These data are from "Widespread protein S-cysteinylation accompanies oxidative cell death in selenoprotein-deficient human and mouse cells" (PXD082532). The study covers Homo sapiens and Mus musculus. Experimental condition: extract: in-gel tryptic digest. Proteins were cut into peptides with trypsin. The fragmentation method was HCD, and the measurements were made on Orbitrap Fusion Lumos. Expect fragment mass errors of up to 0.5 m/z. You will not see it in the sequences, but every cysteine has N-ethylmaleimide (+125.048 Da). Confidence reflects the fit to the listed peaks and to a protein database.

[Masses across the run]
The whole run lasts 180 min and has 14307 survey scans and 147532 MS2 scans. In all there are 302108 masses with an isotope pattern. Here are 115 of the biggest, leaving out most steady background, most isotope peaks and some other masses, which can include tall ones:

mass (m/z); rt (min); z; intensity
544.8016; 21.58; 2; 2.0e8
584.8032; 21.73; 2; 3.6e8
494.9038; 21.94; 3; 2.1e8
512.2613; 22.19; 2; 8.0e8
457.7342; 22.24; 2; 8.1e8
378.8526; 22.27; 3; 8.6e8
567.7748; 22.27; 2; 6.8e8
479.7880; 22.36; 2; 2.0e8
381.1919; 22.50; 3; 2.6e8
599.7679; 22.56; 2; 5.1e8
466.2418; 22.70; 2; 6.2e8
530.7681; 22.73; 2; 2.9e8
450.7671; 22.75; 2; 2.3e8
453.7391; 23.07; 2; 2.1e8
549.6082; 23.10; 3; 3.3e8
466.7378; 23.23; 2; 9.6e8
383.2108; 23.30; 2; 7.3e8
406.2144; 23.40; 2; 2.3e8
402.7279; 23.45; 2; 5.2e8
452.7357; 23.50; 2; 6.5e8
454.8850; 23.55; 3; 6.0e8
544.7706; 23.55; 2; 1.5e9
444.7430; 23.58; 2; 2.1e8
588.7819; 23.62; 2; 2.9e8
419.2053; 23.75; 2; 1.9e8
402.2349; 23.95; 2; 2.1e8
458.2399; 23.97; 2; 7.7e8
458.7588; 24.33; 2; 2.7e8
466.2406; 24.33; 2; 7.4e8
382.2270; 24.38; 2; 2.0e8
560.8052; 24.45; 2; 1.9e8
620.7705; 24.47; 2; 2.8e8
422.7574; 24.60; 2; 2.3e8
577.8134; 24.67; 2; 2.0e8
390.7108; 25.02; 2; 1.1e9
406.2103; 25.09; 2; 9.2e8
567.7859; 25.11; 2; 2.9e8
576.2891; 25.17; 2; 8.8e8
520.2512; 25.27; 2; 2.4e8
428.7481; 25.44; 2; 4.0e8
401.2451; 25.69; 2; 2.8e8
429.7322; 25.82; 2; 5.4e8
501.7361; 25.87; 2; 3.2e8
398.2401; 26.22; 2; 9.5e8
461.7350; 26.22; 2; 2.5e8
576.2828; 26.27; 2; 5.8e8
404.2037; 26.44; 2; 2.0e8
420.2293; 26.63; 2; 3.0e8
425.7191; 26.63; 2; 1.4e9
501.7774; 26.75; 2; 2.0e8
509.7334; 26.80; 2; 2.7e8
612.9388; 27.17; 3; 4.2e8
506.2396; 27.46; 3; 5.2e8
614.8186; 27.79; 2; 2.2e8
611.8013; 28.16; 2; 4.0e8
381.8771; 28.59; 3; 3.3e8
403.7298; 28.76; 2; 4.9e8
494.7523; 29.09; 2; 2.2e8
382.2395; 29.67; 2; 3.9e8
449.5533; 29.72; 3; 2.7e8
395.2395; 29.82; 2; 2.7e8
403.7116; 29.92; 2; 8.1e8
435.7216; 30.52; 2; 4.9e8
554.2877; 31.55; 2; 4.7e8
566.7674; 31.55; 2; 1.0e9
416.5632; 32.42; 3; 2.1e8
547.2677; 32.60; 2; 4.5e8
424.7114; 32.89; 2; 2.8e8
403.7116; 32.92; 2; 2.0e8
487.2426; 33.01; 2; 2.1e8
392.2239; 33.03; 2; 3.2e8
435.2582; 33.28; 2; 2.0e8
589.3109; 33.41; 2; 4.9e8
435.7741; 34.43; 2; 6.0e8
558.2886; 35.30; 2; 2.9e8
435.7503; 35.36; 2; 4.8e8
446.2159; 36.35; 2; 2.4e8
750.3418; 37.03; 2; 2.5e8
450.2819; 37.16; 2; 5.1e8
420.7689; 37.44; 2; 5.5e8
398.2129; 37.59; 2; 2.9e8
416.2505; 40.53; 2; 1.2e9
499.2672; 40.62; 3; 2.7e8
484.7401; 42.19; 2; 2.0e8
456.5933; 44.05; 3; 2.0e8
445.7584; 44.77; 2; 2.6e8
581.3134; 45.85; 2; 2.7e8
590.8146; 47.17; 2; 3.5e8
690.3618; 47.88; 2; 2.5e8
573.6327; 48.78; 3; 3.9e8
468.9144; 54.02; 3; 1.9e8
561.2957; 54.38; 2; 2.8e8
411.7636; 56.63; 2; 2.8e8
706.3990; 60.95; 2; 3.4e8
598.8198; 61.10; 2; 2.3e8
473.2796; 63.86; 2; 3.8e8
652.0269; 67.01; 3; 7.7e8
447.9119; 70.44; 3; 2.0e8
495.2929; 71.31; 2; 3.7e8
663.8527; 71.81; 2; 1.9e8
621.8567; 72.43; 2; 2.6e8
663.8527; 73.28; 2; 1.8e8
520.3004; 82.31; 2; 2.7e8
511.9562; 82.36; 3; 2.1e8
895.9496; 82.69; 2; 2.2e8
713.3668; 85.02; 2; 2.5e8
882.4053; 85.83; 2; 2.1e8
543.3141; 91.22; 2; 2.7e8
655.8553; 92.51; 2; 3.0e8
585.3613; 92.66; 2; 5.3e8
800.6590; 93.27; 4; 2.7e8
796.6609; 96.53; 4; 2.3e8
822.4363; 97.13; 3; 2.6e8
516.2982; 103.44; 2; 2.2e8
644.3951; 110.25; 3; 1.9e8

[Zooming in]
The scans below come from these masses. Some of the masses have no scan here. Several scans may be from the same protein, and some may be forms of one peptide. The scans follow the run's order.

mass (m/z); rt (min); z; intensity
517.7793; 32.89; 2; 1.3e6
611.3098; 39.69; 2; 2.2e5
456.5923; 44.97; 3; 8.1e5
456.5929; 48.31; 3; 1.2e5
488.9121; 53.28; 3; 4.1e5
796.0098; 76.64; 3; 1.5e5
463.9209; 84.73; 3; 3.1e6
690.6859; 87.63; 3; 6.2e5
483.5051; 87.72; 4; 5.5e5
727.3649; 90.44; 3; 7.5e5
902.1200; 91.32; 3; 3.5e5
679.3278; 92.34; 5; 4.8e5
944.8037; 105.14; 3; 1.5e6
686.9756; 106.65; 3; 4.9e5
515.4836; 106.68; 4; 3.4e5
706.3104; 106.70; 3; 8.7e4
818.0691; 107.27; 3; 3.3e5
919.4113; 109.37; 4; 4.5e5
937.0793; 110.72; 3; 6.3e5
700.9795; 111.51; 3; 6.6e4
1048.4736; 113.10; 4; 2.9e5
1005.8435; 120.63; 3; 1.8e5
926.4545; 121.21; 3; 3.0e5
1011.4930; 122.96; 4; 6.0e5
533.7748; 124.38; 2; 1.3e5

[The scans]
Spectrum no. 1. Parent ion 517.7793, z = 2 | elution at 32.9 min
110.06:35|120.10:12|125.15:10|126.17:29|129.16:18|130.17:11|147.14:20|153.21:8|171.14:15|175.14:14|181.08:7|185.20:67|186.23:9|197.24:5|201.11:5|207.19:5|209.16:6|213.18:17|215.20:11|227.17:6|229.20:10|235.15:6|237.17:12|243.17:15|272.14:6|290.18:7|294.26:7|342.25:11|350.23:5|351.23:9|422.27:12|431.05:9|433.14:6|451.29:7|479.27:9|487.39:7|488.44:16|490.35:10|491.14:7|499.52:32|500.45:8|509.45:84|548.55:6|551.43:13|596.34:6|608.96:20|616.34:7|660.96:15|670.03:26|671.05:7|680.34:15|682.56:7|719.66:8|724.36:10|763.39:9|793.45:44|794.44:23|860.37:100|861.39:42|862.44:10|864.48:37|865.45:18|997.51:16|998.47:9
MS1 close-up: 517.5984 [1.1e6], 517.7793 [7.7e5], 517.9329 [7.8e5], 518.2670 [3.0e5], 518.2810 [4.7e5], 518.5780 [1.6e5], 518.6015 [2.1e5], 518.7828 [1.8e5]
Possible sequences:
#1 (ac)-KALEEAGFK: 85%
Ions assigned:
y7	793.45
y8	864.48
y7 isotope	794.44
y1	147.14
y1-H2O	129.16
y8 isotope	865.45
b1	171.14
y6	680.34
y5	551.43
Imm-F	120.10
y4	422.27
b7-NH3	724.36
y3	351.23
y2	294.26
b5-NH3	596.34

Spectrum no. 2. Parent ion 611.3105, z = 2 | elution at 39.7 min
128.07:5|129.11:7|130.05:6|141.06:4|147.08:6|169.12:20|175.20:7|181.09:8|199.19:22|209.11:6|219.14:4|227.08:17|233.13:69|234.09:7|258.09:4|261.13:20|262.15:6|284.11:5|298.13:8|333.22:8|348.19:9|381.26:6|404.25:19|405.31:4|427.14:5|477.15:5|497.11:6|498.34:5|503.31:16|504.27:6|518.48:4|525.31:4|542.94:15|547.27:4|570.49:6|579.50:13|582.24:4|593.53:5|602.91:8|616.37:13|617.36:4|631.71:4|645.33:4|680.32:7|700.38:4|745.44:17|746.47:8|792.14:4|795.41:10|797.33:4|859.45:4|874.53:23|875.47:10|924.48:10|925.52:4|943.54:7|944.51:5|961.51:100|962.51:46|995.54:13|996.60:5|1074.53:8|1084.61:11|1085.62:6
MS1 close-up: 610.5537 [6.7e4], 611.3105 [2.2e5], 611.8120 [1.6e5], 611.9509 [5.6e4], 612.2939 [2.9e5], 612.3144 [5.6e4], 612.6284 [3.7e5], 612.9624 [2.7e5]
Possible sequences:
#1 M(ox)ISEELVAASR: 99%
Ions assigned:
y9	961.51
a2	233.13
y9 isotope	962.51
y8	874.53
b2	261.13
y4	404.25
y7	745.44
y5	503.31
y6	616.37
y8 isotope	875.47
b3	348.19
y7 isotope	746.47
y3	333.22
y10	1074.53
y1	175.20
y9-H2O	943.54
y2	262.15
y5 isotope	504.27
b4	477.15
y6 isotope	617.36
y4 isotope	405.31

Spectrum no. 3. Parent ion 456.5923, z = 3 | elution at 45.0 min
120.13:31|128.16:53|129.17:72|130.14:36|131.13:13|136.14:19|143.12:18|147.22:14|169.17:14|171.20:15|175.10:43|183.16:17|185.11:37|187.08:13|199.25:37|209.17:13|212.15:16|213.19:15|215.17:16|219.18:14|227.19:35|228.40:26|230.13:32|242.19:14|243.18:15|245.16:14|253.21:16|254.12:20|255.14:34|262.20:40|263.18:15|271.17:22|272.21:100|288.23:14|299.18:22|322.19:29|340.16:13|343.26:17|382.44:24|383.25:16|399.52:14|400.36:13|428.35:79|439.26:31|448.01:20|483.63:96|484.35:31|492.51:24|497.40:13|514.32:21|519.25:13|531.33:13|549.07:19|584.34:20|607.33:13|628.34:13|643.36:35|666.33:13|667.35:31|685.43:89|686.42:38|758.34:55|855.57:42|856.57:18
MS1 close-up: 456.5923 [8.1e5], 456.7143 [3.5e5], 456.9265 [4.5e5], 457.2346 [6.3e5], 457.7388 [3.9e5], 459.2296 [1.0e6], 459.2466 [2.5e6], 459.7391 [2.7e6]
Possible sequences:
#1 (ac)-GTVAVQEKAGLPR: 85%
Ions assigned:
y2	272.21
b8²⁺	428.35
y1	175.10
b8	855.57
b10²⁺	492.51
y2-H2O	254.12
y11²⁺	584.34
b11²⁺	549.07
b8 isotope	856.57
b2-H2O	183.16

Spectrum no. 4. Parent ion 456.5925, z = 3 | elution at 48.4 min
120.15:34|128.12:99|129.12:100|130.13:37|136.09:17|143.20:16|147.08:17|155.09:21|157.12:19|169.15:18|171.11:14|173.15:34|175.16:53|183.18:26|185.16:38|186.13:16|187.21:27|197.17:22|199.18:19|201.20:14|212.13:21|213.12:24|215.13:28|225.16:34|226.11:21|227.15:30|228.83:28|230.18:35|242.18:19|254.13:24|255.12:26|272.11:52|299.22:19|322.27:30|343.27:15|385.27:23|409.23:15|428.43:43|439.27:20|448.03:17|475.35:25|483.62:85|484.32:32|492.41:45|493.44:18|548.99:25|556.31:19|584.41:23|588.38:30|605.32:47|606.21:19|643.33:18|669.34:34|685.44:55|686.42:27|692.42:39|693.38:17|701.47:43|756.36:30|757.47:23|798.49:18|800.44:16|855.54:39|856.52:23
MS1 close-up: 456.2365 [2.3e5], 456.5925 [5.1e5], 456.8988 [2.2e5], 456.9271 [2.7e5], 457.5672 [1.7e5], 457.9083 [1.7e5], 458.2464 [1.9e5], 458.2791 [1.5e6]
Possible sequences:
#1 NAKNAILEELPR: 85%
Ions assigned:
y1	175.16
y2	272.11
b9²⁺	492.41
y6	756.36
y5²⁺	322.27
y2-NH3	255.12
b10²⁺	548.99
y2-H2O	254.13
y3	385.27
y1-H2O	157.12
b2-NH3	169.15
y5	643.33

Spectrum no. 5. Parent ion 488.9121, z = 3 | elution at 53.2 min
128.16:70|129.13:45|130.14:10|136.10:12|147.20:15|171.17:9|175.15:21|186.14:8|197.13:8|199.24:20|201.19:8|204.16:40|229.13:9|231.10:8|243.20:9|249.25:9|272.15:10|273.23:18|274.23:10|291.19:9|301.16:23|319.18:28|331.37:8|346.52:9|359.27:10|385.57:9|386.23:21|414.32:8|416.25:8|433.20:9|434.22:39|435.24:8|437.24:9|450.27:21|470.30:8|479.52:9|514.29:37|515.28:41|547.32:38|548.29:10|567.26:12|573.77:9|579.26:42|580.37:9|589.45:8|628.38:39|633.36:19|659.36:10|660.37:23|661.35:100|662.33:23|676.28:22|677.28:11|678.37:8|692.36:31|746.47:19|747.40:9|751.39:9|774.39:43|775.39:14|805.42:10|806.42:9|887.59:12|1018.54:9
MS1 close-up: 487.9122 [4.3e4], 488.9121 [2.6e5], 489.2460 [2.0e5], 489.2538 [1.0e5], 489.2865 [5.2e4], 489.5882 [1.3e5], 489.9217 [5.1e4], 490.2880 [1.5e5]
Possible sequences:
#1 (ac)-LYKDDQLLDDGK: 60%
Ions assigned:
a1	128.16
y2	204.16
y4	434.22
y5	547.32
y3 or b2	319.18
y6	660.37
b2-H2O or y3-H2O	301.16
y1	147.20
Imm-Y	136.10
b6	805.42
y5 isotope	548.29
b5-H2O	659.36
y10²⁺ or b9²⁺	573.77
y9	1018.54
a2	291.19
y4-H2O	416.25
y4 isotope	435.24
y2-H2O	186.14

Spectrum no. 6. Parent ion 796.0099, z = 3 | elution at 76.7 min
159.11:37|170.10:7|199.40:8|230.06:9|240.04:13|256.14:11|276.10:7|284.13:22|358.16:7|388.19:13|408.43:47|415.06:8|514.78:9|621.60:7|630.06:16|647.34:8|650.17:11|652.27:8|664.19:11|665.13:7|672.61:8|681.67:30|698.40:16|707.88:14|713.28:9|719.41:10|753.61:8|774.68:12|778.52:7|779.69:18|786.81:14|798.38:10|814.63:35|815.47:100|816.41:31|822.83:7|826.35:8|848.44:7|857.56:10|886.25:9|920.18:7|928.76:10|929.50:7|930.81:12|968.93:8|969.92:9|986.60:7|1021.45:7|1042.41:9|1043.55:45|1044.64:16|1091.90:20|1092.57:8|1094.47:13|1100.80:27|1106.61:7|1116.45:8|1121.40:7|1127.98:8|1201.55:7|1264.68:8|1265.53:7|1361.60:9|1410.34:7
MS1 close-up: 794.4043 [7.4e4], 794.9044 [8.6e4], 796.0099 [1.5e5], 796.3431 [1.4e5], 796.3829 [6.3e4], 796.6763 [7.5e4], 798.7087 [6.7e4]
Possible sequences:
#1 WNDNCPSWNTIDPEERER: 99%
Ions assigned:
y6	815.47
y6²⁺	408.43
y8	1043.55
Imm-W	159.11
y13²⁺	814.63
y6 isotope	816.41
y17²⁺	1100.80
b2-NH3	284.13
y8 isotope	1044.64
y10²⁺	630.06
b12²⁺	786.81
a3	388.19
y6-NH3	798.38
b16²⁺	1042.41
b10²⁺	672.61
b17²⁺	1106.61
y14-H2O²⁺	920.18

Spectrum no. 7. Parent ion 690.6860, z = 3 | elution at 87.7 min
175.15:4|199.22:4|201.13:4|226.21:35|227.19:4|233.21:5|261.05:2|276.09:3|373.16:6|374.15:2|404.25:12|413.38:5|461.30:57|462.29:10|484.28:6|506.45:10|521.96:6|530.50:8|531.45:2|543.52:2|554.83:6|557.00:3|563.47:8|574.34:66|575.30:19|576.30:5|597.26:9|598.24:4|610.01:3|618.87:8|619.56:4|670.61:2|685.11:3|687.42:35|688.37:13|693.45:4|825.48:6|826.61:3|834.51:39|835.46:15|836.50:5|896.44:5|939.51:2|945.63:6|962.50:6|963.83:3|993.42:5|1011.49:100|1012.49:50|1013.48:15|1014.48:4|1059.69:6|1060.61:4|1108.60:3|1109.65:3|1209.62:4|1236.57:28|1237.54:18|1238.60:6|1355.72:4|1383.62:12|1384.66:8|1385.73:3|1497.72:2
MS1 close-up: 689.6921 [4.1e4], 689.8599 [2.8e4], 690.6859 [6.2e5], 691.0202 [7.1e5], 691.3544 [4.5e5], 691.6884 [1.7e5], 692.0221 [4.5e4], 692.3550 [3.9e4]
Possible sequences:
#1 RPTEICADPQFIIGGATR: 99%
Ions assigned:
b8	1011.49
y6	574.34
y5	461.30
b8 isotope	1012.49
y8	834.51
a2	226.21
y7	687.42
b10	1236.57
y6 isotope	575.30
b10 isotope	1237.54
y8 isotope	835.46
y7 isotope	688.37
y4	404.25
b11	1383.62
b8²⁺	506.45
y5 isotope	462.29
b5	597.26
y10²⁺	530.50
b10²⁺	618.87
b11 isotope	1384.66
y10	1059.69
b9²⁺	554.83
y9	962.50
b4	484.28
b6	825.48
b7	896.44
b6²⁺	413.38
b8-H2O	993.42
y1	175.15
y10 isotope	1060.61
b5 isotope	598.24
b9	1108.60
b6 isotope	826.61
b9 isotope	1109.65
y2	276.09
b17-H2O²⁺	939.51

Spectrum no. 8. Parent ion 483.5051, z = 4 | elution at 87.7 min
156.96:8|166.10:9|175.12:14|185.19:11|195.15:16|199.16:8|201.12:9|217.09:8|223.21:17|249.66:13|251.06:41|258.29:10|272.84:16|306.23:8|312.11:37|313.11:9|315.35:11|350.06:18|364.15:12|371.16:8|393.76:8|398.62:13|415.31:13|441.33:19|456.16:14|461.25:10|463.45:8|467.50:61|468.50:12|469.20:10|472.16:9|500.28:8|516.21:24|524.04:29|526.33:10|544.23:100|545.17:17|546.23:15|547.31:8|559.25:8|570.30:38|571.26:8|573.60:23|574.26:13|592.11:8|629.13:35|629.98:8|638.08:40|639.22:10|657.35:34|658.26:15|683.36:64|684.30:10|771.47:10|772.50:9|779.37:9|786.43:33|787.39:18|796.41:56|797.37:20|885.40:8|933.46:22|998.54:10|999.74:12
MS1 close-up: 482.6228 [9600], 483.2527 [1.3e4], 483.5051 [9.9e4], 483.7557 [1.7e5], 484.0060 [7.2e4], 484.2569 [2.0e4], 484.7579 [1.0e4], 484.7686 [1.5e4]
Possible sequences:
#1 (ac)-TRDELEVIHLIEEHR: 75%
Ions assigned:
b4	544.23
y5	683.36
y7²⁺	467.50
y6	796.41
y10²⁺	638.08
y4	570.30
y2	312.11
b5	657.35
b6	786.43
y8²⁺	524.04
a4	516.21
y9²⁺	573.60
y7	933.46
y6 isotope	797.37
y3	441.33
b6 isotope	787.39
b4 isotope	545.17
b4²⁺	272.84
b5 isotope	658.26
y1	175.12
b3	415.31
b8	998.54
b4-H2O	526.33
y5 isotope	684.30
y6-NH3	779.37
y4 isotope	571.26
b9-H2O²⁺	559.25
b7	885.40
b6²⁺	393.76

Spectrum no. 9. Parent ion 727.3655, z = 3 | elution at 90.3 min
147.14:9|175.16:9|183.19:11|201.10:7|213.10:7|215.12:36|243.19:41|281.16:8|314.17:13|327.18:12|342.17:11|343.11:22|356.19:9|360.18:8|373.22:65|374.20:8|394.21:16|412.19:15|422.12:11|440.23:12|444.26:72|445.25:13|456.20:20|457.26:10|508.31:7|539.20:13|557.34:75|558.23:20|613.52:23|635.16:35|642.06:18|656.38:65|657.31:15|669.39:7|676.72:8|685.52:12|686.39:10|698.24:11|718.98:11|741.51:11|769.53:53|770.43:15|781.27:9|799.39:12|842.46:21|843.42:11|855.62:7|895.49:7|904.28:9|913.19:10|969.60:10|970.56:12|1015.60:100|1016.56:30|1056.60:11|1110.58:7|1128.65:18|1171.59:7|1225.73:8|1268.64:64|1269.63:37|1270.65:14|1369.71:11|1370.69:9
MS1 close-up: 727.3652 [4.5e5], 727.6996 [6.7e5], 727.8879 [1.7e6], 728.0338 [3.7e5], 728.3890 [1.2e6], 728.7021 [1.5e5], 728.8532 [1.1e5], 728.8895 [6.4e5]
Possible sequences:
#1 LEICNLTPDTLTSDTYKK: 99%
Ions assigned:
y11	1268.64
b2	243.19
y11 isotope	1269.63
a2	215.12
y11²⁺	635.16
b10²⁺	613.52
y7	842.46
y4	539.20
y14²⁺	799.39
y12²⁺	685.52
y6	741.51
y9	1056.60
y12	1369.71
b5	698.24
y7 isotope	843.42
y16²⁺	969.60
y15²⁺	913.19
y12 isotope	1370.69
b3	356.19
y1	147.14
b10	1225.73
y10	1171.59
b7-NH3	895.49

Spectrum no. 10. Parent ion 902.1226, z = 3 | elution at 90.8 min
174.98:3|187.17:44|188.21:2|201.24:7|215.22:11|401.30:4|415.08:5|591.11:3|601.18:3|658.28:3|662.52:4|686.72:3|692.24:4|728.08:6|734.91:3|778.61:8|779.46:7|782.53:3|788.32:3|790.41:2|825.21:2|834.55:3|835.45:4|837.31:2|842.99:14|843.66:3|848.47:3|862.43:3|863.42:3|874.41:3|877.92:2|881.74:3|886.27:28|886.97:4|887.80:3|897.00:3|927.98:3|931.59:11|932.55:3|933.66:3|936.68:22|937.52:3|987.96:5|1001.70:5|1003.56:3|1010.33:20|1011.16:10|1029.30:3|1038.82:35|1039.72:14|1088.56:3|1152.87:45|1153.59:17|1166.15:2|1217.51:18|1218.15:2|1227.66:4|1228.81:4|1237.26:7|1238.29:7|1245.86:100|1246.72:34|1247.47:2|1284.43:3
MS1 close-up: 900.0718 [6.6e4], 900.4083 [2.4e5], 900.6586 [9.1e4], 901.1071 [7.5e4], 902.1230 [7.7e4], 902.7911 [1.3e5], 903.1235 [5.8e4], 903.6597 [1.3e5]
Possible sequences:
#1 TLGECGFTSQTARPQAPATVGLAFR: 99%
Ions assigned:
y23²⁺	1245.86
y21²⁺	1152.87
a2	187.17
y20²⁺	1038.82
y17²⁺	886.27
y18²⁺	936.68
y19²⁺	1010.33
y22²⁺	1217.51
b2	215.22
y9	931.59
y15²⁺	778.61
y14²⁺	728.08
b4	401.30
y6	662.52
y12	1227.66
y12 isotope	1228.81
y8	834.55
y9 isotope	932.55
y1	174.98

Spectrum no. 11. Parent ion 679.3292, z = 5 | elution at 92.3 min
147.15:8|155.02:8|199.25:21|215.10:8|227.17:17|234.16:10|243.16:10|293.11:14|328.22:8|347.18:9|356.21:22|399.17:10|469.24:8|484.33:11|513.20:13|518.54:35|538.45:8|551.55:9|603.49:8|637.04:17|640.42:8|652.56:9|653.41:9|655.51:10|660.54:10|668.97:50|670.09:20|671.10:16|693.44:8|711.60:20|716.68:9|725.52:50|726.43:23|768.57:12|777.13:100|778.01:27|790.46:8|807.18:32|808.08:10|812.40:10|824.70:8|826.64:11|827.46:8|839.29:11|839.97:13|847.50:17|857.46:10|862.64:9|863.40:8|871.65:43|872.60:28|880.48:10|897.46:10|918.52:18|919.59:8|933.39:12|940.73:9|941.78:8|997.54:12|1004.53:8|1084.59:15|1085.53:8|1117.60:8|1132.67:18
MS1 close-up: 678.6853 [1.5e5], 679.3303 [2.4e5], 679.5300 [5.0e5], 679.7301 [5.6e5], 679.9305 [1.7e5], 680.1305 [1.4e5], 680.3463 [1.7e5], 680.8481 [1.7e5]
Possible sequences:
#1 KM(ox)GEDM(ox)HTIGFGIYEVPEELSGQTNIHLSK: 99%
Ions assigned:
y14²⁺	777.13
b13²⁺	725.52
b12²⁺	668.97
b15²⁺	871.65
b14²⁺	807.18
y6	711.60
b10	1132.67
y10	1084.59
y9	997.54
y15²⁺	826.64
y4	484.33
y2	234.16
y15³⁺	551.55
y8	940.73
b15-H2O²⁺	862.64
y3	347.18
y10 isotope	1085.53
y6-H2O	693.44
b9²⁺	538.45
b11²⁺	640.42
y1	147.15

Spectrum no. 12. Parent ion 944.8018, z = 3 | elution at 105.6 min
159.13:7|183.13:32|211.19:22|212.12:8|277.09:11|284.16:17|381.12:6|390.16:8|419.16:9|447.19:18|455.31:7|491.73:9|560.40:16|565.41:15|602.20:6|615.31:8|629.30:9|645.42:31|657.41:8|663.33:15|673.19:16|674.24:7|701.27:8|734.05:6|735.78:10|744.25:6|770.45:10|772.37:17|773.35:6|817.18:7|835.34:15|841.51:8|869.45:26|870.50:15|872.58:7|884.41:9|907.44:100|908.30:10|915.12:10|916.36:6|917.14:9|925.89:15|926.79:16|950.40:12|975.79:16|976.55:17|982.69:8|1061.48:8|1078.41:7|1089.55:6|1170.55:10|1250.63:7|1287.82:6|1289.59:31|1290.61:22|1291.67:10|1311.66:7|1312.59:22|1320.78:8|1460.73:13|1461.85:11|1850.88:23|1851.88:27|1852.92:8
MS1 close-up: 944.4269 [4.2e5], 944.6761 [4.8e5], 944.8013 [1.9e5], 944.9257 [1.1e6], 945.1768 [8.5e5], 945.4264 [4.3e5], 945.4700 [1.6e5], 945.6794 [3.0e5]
Possible sequences:
#1 LPPGEYILVPSTFEPNKDGDFCIR: 99%
Ions assigned:
y23³⁺	907.44
a2	183.13
y10	1289.59
y10²⁺	645.42
y15 isotope	1851.88
y15	1850.88
y10 isotope	1290.61
b2	211.19
b14²⁺	772.37
y16²⁺	975.79
y6	835.34
y15²⁺	925.89
y4	663.33
y7	950.40
y19²⁺	1170.55
b7	770.45
y15-H2O²⁺	917.14
a6	629.30
b9	982.69
y5²⁺	390.16
y8-NH3	1061.48
b6	657.41
b23-H2O²⁺	1320.78
y8	1078.41
y22²⁺	1311.66

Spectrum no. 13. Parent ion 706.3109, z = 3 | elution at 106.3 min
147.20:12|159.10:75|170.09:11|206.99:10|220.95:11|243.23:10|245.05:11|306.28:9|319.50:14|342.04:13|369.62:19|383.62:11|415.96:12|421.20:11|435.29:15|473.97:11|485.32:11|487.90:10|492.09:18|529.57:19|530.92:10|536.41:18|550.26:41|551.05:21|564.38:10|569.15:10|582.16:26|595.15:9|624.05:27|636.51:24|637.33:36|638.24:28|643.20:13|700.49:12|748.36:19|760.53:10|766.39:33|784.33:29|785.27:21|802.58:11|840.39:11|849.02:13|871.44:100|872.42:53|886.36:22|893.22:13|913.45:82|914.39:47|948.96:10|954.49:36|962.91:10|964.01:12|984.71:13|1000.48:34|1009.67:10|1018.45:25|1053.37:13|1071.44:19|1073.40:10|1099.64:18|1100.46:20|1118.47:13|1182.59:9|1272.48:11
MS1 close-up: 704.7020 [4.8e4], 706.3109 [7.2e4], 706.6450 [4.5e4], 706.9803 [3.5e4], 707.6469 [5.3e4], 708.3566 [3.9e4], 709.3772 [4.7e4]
Possible sequences: unassigned

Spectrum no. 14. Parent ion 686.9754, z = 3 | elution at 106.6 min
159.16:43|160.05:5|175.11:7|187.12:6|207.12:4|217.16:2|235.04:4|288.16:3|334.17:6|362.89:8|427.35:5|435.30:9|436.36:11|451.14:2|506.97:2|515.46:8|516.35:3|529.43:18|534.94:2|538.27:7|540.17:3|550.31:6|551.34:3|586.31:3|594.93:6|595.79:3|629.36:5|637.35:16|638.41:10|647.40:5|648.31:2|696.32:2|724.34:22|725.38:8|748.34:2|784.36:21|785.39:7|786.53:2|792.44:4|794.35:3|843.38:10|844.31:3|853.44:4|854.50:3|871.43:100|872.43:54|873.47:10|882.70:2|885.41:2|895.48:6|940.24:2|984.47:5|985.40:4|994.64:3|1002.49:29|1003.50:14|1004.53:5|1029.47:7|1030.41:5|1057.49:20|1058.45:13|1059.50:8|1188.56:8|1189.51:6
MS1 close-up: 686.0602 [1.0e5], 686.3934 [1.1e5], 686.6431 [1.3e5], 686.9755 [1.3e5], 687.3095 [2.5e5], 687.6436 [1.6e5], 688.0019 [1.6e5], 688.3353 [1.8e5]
Possible sequences:
#1 RHEDGEFWMSFSDFLR: 99%
Ions assigned:
y7 or b7	871.43
Imm-W	159.16
y8	1002.49
b6	724.34
y6	784.36
b8	1057.49
b8²⁺	529.43
y5	637.35
y8 isotope	1003.50
b8 isotope	1058.45
b7²⁺ or y7²⁺	436.36
a7	843.38
y3	435.30
b6 isotope	725.38
y9 or b9	1188.56
b6²⁺	362.89
y6 isotope	785.39
b4	538.27
y1	175.11
y4	550.31
y8-H2O	984.47
y4 isotope	551.34
y2	288.16
a6	696.32

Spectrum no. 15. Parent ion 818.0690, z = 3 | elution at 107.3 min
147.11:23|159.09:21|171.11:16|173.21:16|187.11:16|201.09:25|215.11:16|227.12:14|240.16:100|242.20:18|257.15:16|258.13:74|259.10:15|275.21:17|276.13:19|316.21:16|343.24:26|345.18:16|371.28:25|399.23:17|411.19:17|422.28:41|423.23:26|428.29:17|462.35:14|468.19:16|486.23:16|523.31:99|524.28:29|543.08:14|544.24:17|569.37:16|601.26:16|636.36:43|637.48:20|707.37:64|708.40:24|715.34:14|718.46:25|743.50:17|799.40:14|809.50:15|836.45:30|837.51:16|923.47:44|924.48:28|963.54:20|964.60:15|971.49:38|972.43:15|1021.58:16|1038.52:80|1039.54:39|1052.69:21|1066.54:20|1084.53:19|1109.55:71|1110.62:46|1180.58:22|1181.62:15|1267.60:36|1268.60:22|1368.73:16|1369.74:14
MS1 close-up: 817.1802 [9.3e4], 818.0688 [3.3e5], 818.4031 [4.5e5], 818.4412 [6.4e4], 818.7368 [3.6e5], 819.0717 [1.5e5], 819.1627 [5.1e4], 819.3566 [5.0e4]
Possible sequences:
#1 GSLLGCSIDITSAADSEAITFQK: 99%
Ions assigned:
b3-H2O	240.16
y4	523.31
y9	1038.52
b3	258.13
y10	1109.55
y6	707.37
y10 isotope	1110.62
y8	923.47
y5	636.36
y3	422.28
y9 isotope	1039.54
b9	971.49
y12	1267.60
y7	836.45
y4 isotope	524.28
y8 isotope	924.48
a4	343.24
b4	371.28
y6 isotope	708.40
y1	147.11
y12 isotope	1268.60
y11	1180.58
y5 isotope	637.48
b10-H2O	1066.54
b10	1084.53
y2	275.21
b5	428.29
y2-H2O	257.15
y13	1368.73
y7 isotope	837.51
b9 isotope	972.43
y11 isotope	1181.62
y8²⁺	462.35
y13 isotope	1369.74
a7	715.34

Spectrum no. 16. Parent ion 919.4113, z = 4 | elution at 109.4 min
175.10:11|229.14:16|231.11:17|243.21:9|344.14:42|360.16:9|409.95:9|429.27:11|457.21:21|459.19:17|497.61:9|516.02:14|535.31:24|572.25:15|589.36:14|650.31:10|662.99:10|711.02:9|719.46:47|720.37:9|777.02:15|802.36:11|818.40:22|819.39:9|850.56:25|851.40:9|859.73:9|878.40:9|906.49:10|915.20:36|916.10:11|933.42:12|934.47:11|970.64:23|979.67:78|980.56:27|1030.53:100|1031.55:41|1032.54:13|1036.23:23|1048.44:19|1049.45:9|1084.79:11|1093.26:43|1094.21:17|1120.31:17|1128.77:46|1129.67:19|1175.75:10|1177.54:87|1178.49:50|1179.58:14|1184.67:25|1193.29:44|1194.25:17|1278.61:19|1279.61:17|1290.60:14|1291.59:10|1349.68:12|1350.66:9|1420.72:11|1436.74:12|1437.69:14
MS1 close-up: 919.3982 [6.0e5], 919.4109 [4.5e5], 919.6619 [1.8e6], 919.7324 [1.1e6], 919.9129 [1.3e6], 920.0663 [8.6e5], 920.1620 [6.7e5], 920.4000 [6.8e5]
Possible sequences:
#1 (ac)-KADYQAVDDEIEANLEEFDISEDDIDDGFRR: 35%
Ions assigned:
b9-H2O	1030.53
b10	1177.54
y16²⁺	979.67
b10 isotope	1178.49
b6 or y12²⁺	719.46
y19²⁺	1128.77
y20²⁺	1193.29
y18²⁺	1093.26
b9-H2O isotope	1031.55
y14²⁺ or b15-H2O²⁺	850.56
y4	535.31
y17²⁺	1036.23
b7	818.40
b9	1048.44
y13²⁺	777.02
b10²⁺	589.36
y12	1437.69
b11	1290.60
b8	933.42
y1	175.10
b11 isotope	1291.59
y5	650.31
y11²⁺	662.99
b9 isotope	1049.45
b7²⁺	409.95
y7	878.40
b6²⁺	360.16
b7 isotope	819.39
b15²⁺	859.73

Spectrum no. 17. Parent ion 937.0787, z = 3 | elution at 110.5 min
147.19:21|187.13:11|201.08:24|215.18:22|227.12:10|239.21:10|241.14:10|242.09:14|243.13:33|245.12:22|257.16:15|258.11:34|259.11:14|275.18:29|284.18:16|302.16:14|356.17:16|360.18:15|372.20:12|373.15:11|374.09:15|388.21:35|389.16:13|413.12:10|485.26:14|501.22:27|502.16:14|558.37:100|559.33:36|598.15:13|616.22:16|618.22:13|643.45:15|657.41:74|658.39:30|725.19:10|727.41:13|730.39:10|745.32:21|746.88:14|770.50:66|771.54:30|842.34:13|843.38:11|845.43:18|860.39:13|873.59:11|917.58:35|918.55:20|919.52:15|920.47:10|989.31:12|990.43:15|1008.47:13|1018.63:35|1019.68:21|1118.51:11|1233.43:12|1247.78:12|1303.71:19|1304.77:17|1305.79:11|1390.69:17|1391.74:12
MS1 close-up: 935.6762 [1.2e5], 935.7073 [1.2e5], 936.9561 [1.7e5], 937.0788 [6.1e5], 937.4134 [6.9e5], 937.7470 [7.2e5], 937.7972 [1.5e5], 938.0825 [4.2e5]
Possible sequences:
#1 LEEEDEDEEDGESGCTFLVGLIQK: 99%
Ions assigned:
y5	558.37
y6	657.41
y7	770.50
y5 isotope	559.33
y9	1018.63
y8	917.58
y3	388.21
y2-NH3	258.11
b2	243.13
y6 isotope	658.39
y7 isotope	771.54
y2	275.18
b4	501.22
a2	215.18
y1	147.19
y9 isotope	1019.68
b6	745.32
y8 isotope	918.55
y11	1303.71
y11 isotope	1304.77
y12	1390.69
b5	616.22
y2-H2O	257.16
b7	860.39
b7-H2O	842.34
b8	989.31
b3	372.20
y12 isotope	1391.74
b10	1233.43
b9	1118.51

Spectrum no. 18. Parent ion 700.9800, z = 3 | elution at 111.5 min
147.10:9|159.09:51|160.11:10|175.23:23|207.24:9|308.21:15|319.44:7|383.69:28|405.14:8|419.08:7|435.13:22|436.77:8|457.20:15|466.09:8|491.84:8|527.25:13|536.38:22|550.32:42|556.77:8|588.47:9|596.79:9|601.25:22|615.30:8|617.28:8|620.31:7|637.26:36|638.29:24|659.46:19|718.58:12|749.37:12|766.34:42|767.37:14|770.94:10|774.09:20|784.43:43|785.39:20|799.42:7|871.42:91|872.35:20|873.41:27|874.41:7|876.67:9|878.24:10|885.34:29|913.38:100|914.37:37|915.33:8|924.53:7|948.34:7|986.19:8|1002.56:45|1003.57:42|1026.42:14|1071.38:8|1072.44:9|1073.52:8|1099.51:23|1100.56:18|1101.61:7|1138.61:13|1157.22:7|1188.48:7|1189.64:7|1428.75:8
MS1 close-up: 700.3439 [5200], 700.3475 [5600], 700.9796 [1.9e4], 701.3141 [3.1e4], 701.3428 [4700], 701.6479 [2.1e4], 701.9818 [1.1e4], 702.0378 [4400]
Possible sequences:
#1 (ac)-RHEDGEFWMSFSDFLR: 35%
Ions assigned:
b7	913.38
y7	871.42
Imm-W	159.09
y8	1002.56
y6	784.43
b6	766.34
y4	550.32
b7 isotope	914.37
b5 or y5	637.26
b6²⁺	383.69
y1	175.23
b8	1099.51
y6 isotope	785.39
y7 isotope	872.35
b10²⁺ or y10-H2O²⁺	659.46
b8 isotope	1100.56
b7²⁺	457.20
a2	308.21
b6-NH3	749.37
y9	1188.48

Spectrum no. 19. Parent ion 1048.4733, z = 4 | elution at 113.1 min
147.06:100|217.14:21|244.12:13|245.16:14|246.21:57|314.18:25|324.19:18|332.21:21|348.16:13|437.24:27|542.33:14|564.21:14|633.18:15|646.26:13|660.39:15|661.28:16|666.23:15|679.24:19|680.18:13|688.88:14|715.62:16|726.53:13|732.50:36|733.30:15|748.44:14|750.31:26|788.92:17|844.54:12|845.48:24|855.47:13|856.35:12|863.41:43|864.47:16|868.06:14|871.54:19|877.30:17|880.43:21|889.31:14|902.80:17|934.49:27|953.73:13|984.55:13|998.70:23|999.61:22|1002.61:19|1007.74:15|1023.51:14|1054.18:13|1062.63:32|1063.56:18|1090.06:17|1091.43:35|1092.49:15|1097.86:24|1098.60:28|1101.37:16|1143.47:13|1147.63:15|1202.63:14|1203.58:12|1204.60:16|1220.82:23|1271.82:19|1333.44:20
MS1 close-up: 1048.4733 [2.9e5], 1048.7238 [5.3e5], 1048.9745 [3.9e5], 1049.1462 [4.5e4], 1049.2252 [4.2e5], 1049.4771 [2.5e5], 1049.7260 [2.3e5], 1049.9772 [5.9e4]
Possible sequences:
#1 ADDTFEALCIEPFSSPPELPDVM(ox)KPQDSGSSANEQAVQ: 90%
Ions assigned:
y1	147.06
y2	246.21
b8	863.41
b9	1091.43
b7	750.31
y23²⁺	1220.82
b11	1333.44
b6	679.24
y19²⁺	1002.61
b10	1204.60
b6-H2O	661.28
b8 isotope	864.47
b9 isotope	1092.49
b20²⁺	1143.47

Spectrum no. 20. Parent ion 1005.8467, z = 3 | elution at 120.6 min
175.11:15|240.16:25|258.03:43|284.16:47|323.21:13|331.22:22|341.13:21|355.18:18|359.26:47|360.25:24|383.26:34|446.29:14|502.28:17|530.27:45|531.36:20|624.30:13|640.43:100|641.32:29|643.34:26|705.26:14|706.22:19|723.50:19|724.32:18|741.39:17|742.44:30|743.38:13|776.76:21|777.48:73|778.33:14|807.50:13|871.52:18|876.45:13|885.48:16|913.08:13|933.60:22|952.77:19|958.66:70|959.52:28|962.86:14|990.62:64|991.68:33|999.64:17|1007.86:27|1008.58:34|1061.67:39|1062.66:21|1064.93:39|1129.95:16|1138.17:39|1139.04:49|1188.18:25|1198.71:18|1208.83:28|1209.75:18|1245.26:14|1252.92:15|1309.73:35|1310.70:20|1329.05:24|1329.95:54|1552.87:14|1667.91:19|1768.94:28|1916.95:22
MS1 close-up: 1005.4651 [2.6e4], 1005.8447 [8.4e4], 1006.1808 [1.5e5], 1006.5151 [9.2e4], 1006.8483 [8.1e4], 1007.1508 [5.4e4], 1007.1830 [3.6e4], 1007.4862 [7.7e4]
Possible sequences: unknown

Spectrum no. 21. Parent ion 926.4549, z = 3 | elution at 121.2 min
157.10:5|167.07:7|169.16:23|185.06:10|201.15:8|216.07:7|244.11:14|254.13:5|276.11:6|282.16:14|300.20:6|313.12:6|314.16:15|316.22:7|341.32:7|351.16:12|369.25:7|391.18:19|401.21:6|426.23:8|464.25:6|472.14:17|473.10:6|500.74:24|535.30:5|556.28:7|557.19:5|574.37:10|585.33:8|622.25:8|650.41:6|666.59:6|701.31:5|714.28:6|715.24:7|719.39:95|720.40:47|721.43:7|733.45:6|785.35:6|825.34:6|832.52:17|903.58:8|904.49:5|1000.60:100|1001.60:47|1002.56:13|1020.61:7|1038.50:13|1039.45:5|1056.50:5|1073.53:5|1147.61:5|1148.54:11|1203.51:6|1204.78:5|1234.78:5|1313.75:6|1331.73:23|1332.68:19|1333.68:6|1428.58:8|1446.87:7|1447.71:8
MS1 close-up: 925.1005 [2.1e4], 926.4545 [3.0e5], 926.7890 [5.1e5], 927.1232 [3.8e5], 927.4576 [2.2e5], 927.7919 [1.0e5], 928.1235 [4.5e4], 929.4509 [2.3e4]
Possible sequences:
#1 NECLEAGTLFQDPSFPAIPSALGFK: 99%
Ions assigned:
y10	1000.60
y7	719.39
y10 isotope	1001.60
y7 isotope	720.40
y10²⁺	500.74
y13	1331.73
y13 isotope	1332.68
b3	472.14
y8	832.52
b2	244.11
b9-H2O	1038.50
y3	351.16
b21-H2O²⁺	1148.54
y11²⁺	574.37
y9	903.58
y14 isotope	1447.71
b12-H2O	1428.58
y6	622.25
b4	585.33
a2	216.07
y14	1446.87
y2-H2O	276.11
b3 isotope	473.10
b7-NH3	825.34
b6	785.35
b10	1203.51
y4	464.25
y13-H2O	1313.75
b5	714.28
y11	1147.61
y12	1234.78
y9 isotope	904.49
b9	1056.50
y5	535.30
y7-H2O	701.31

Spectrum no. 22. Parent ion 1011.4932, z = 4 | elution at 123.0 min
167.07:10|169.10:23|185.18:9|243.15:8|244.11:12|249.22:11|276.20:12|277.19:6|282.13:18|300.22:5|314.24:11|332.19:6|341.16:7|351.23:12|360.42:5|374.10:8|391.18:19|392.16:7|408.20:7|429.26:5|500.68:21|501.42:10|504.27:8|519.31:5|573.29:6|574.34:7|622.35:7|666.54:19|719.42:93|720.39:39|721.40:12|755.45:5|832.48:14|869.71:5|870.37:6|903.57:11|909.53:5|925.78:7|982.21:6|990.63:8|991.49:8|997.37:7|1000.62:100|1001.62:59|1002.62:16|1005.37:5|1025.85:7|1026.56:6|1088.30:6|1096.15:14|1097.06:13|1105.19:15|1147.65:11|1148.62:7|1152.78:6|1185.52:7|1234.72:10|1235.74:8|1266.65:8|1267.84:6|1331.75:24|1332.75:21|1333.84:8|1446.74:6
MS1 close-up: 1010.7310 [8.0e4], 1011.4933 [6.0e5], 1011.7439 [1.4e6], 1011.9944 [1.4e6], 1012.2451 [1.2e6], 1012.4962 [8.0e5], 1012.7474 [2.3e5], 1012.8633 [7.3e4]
Relative to scan 21, the neutral mass is about 1265.60 Da heavier. Recurring here: that scan's y8, y9, y10, y11, y11²⁺, y12, y13 and y14.
Possible sequences:
#1 YLNQDYEALRNECLEAGTLFQDPSFPAIPSALGFK: 99%
Ions assigned:
y10	1000.62
y7	719.42
y10 isotope	1001.62
y7 isotope	720.39
y13	1331.75
y13 isotope	1332.75
b3	391.18
y13²⁺	666.54
b18²⁺	1105.19
b18-H2O²⁺	1096.15
y8	832.48
y3	351.23
y2-H2O	276.20
y11	1147.65
y9	903.57
a2	249.22
y12	1234.72
b10	1266.65
b3-NH3	374.10
y12 isotope	1235.74
b15²⁺	990.63
y11²⁺	574.34
b8	997.37
y11 isotope	1148.62
y6	622.35
y14	1446.74
b4	519.31
y7²⁺	360.42
b12²⁺	755.45

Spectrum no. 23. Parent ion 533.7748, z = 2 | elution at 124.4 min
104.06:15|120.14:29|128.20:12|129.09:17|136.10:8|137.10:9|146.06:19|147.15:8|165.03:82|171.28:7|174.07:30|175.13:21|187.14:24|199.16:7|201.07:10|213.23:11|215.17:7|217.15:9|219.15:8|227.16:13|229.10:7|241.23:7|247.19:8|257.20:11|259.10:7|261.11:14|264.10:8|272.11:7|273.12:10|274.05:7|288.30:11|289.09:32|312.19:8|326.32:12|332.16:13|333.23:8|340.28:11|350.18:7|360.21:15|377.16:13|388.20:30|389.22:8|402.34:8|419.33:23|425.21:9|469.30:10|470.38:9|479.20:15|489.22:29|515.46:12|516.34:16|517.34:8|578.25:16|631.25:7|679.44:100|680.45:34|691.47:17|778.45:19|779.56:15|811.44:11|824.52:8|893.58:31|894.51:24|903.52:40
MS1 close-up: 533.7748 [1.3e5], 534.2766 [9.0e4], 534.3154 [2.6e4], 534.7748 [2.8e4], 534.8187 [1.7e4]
Possible sequences:
#1 (+26)-M(ox)DVFLMIR: 90%
Ions assigned:
y5	679.44
y5 isotope	680.45
b2	289.09
y7	893.58
b1	174.07
b3	388.20
Imm-F	120.14
y3	419.33
y1	175.13
y6	778.45
a1	146.06
a3	360.21
Imm-M	104.06
a2	261.11
y2	288.30
y5²⁺	340.28
b3 isotope	389.22
y3-NH3	402.34
b2-NH3	272.11

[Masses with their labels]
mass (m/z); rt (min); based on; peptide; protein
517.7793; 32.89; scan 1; (ac)-KALEEAGFK; CAPN2
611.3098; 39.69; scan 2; M(ox)ISEELVAASR; LRWD1
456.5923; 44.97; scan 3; (ac)-GTVAVQEKAGLPR; NEDD1
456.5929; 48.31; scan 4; NAKNAILEELPR; -
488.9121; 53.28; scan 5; (ac)-LYKDDQLLDDGK (uncertain); ELOB, if the peptide is right
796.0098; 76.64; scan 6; WNDNCPSWNTIDPEERER; CAPN2
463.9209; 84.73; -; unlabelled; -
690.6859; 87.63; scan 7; RPTEICADPQFIIGGATR; CAPN2
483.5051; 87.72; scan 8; (ac)-TRDELEVIHLIEEHR (uncertain); RO60, if the peptide is right
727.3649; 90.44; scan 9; LEICNLTPDTLTSDTYKK; CAPN2
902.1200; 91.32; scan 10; TLGECGFTSQTARPQAPATVGLAFR; ELOB
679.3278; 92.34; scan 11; KM(ox)GEDM(ox)HTIGFGIYEVPEELSGQTNIHLSK; CAPN2
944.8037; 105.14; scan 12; LPPGEYILVPSTFEPNKDGDFCIR; CAPN2
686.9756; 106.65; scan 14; RHEDGEFWMSFSDFLR; CAPN2
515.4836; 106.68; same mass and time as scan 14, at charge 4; RHEDGEFWMSFSDFLR; CAPN2
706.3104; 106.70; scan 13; unlabelled; -
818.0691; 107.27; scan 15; GSLLGCSIDITSAADSEAITFQK; CAPN2
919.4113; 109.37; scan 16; (ac)-KADYQAVDDEIEANLEEFDISEDDIDDGFRR (only a guess); CAPN2, if the peptide is right
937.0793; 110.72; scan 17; LEEEDEDEEDGESGCTFLVGLIQK; CAPN2
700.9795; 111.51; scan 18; (ac)-RHEDGEFWMSFSDFLR (only a guess); CAPN2, if the peptide is right
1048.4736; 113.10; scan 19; ADDTFEALCIEPFSSPPELPDVM(ox)KPQDSGSSANEQAVQ; ELOB
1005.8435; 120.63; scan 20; unlabelled; -
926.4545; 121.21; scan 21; NECLEAGTLFQDPSFPAIPSALGFK; CAPN2
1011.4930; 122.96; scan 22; YLNQDYEALRNECLEAGTLFQDPSFPAIPSALGFK; CAPN2
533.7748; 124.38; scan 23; (+26)-M(ox)DVFLMIR; ELOB

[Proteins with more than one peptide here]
- Scans 1, 6, 7, 9, 11, 12, 14, 15, 17, 21 and 22: 11 peptides of Calpain-2 catalytic subunit (CAPN2, P17655, Homo sapiens). These scans cover residues 27-61, 77-94, 235-257, 297-314, 318-333, 338-355, 391-414, 421-450, 477-500 and 629-637 of its 700 residues. Scans 16 and 18 may belong here too.
- Scans 10, 19 and 23: 3 peptides of Elongin-B (ELOB, Q15370, Homo sapiens). These scans cover residues 1-8 and 56-118 of its 118 residues. Scan 5 may belong here too.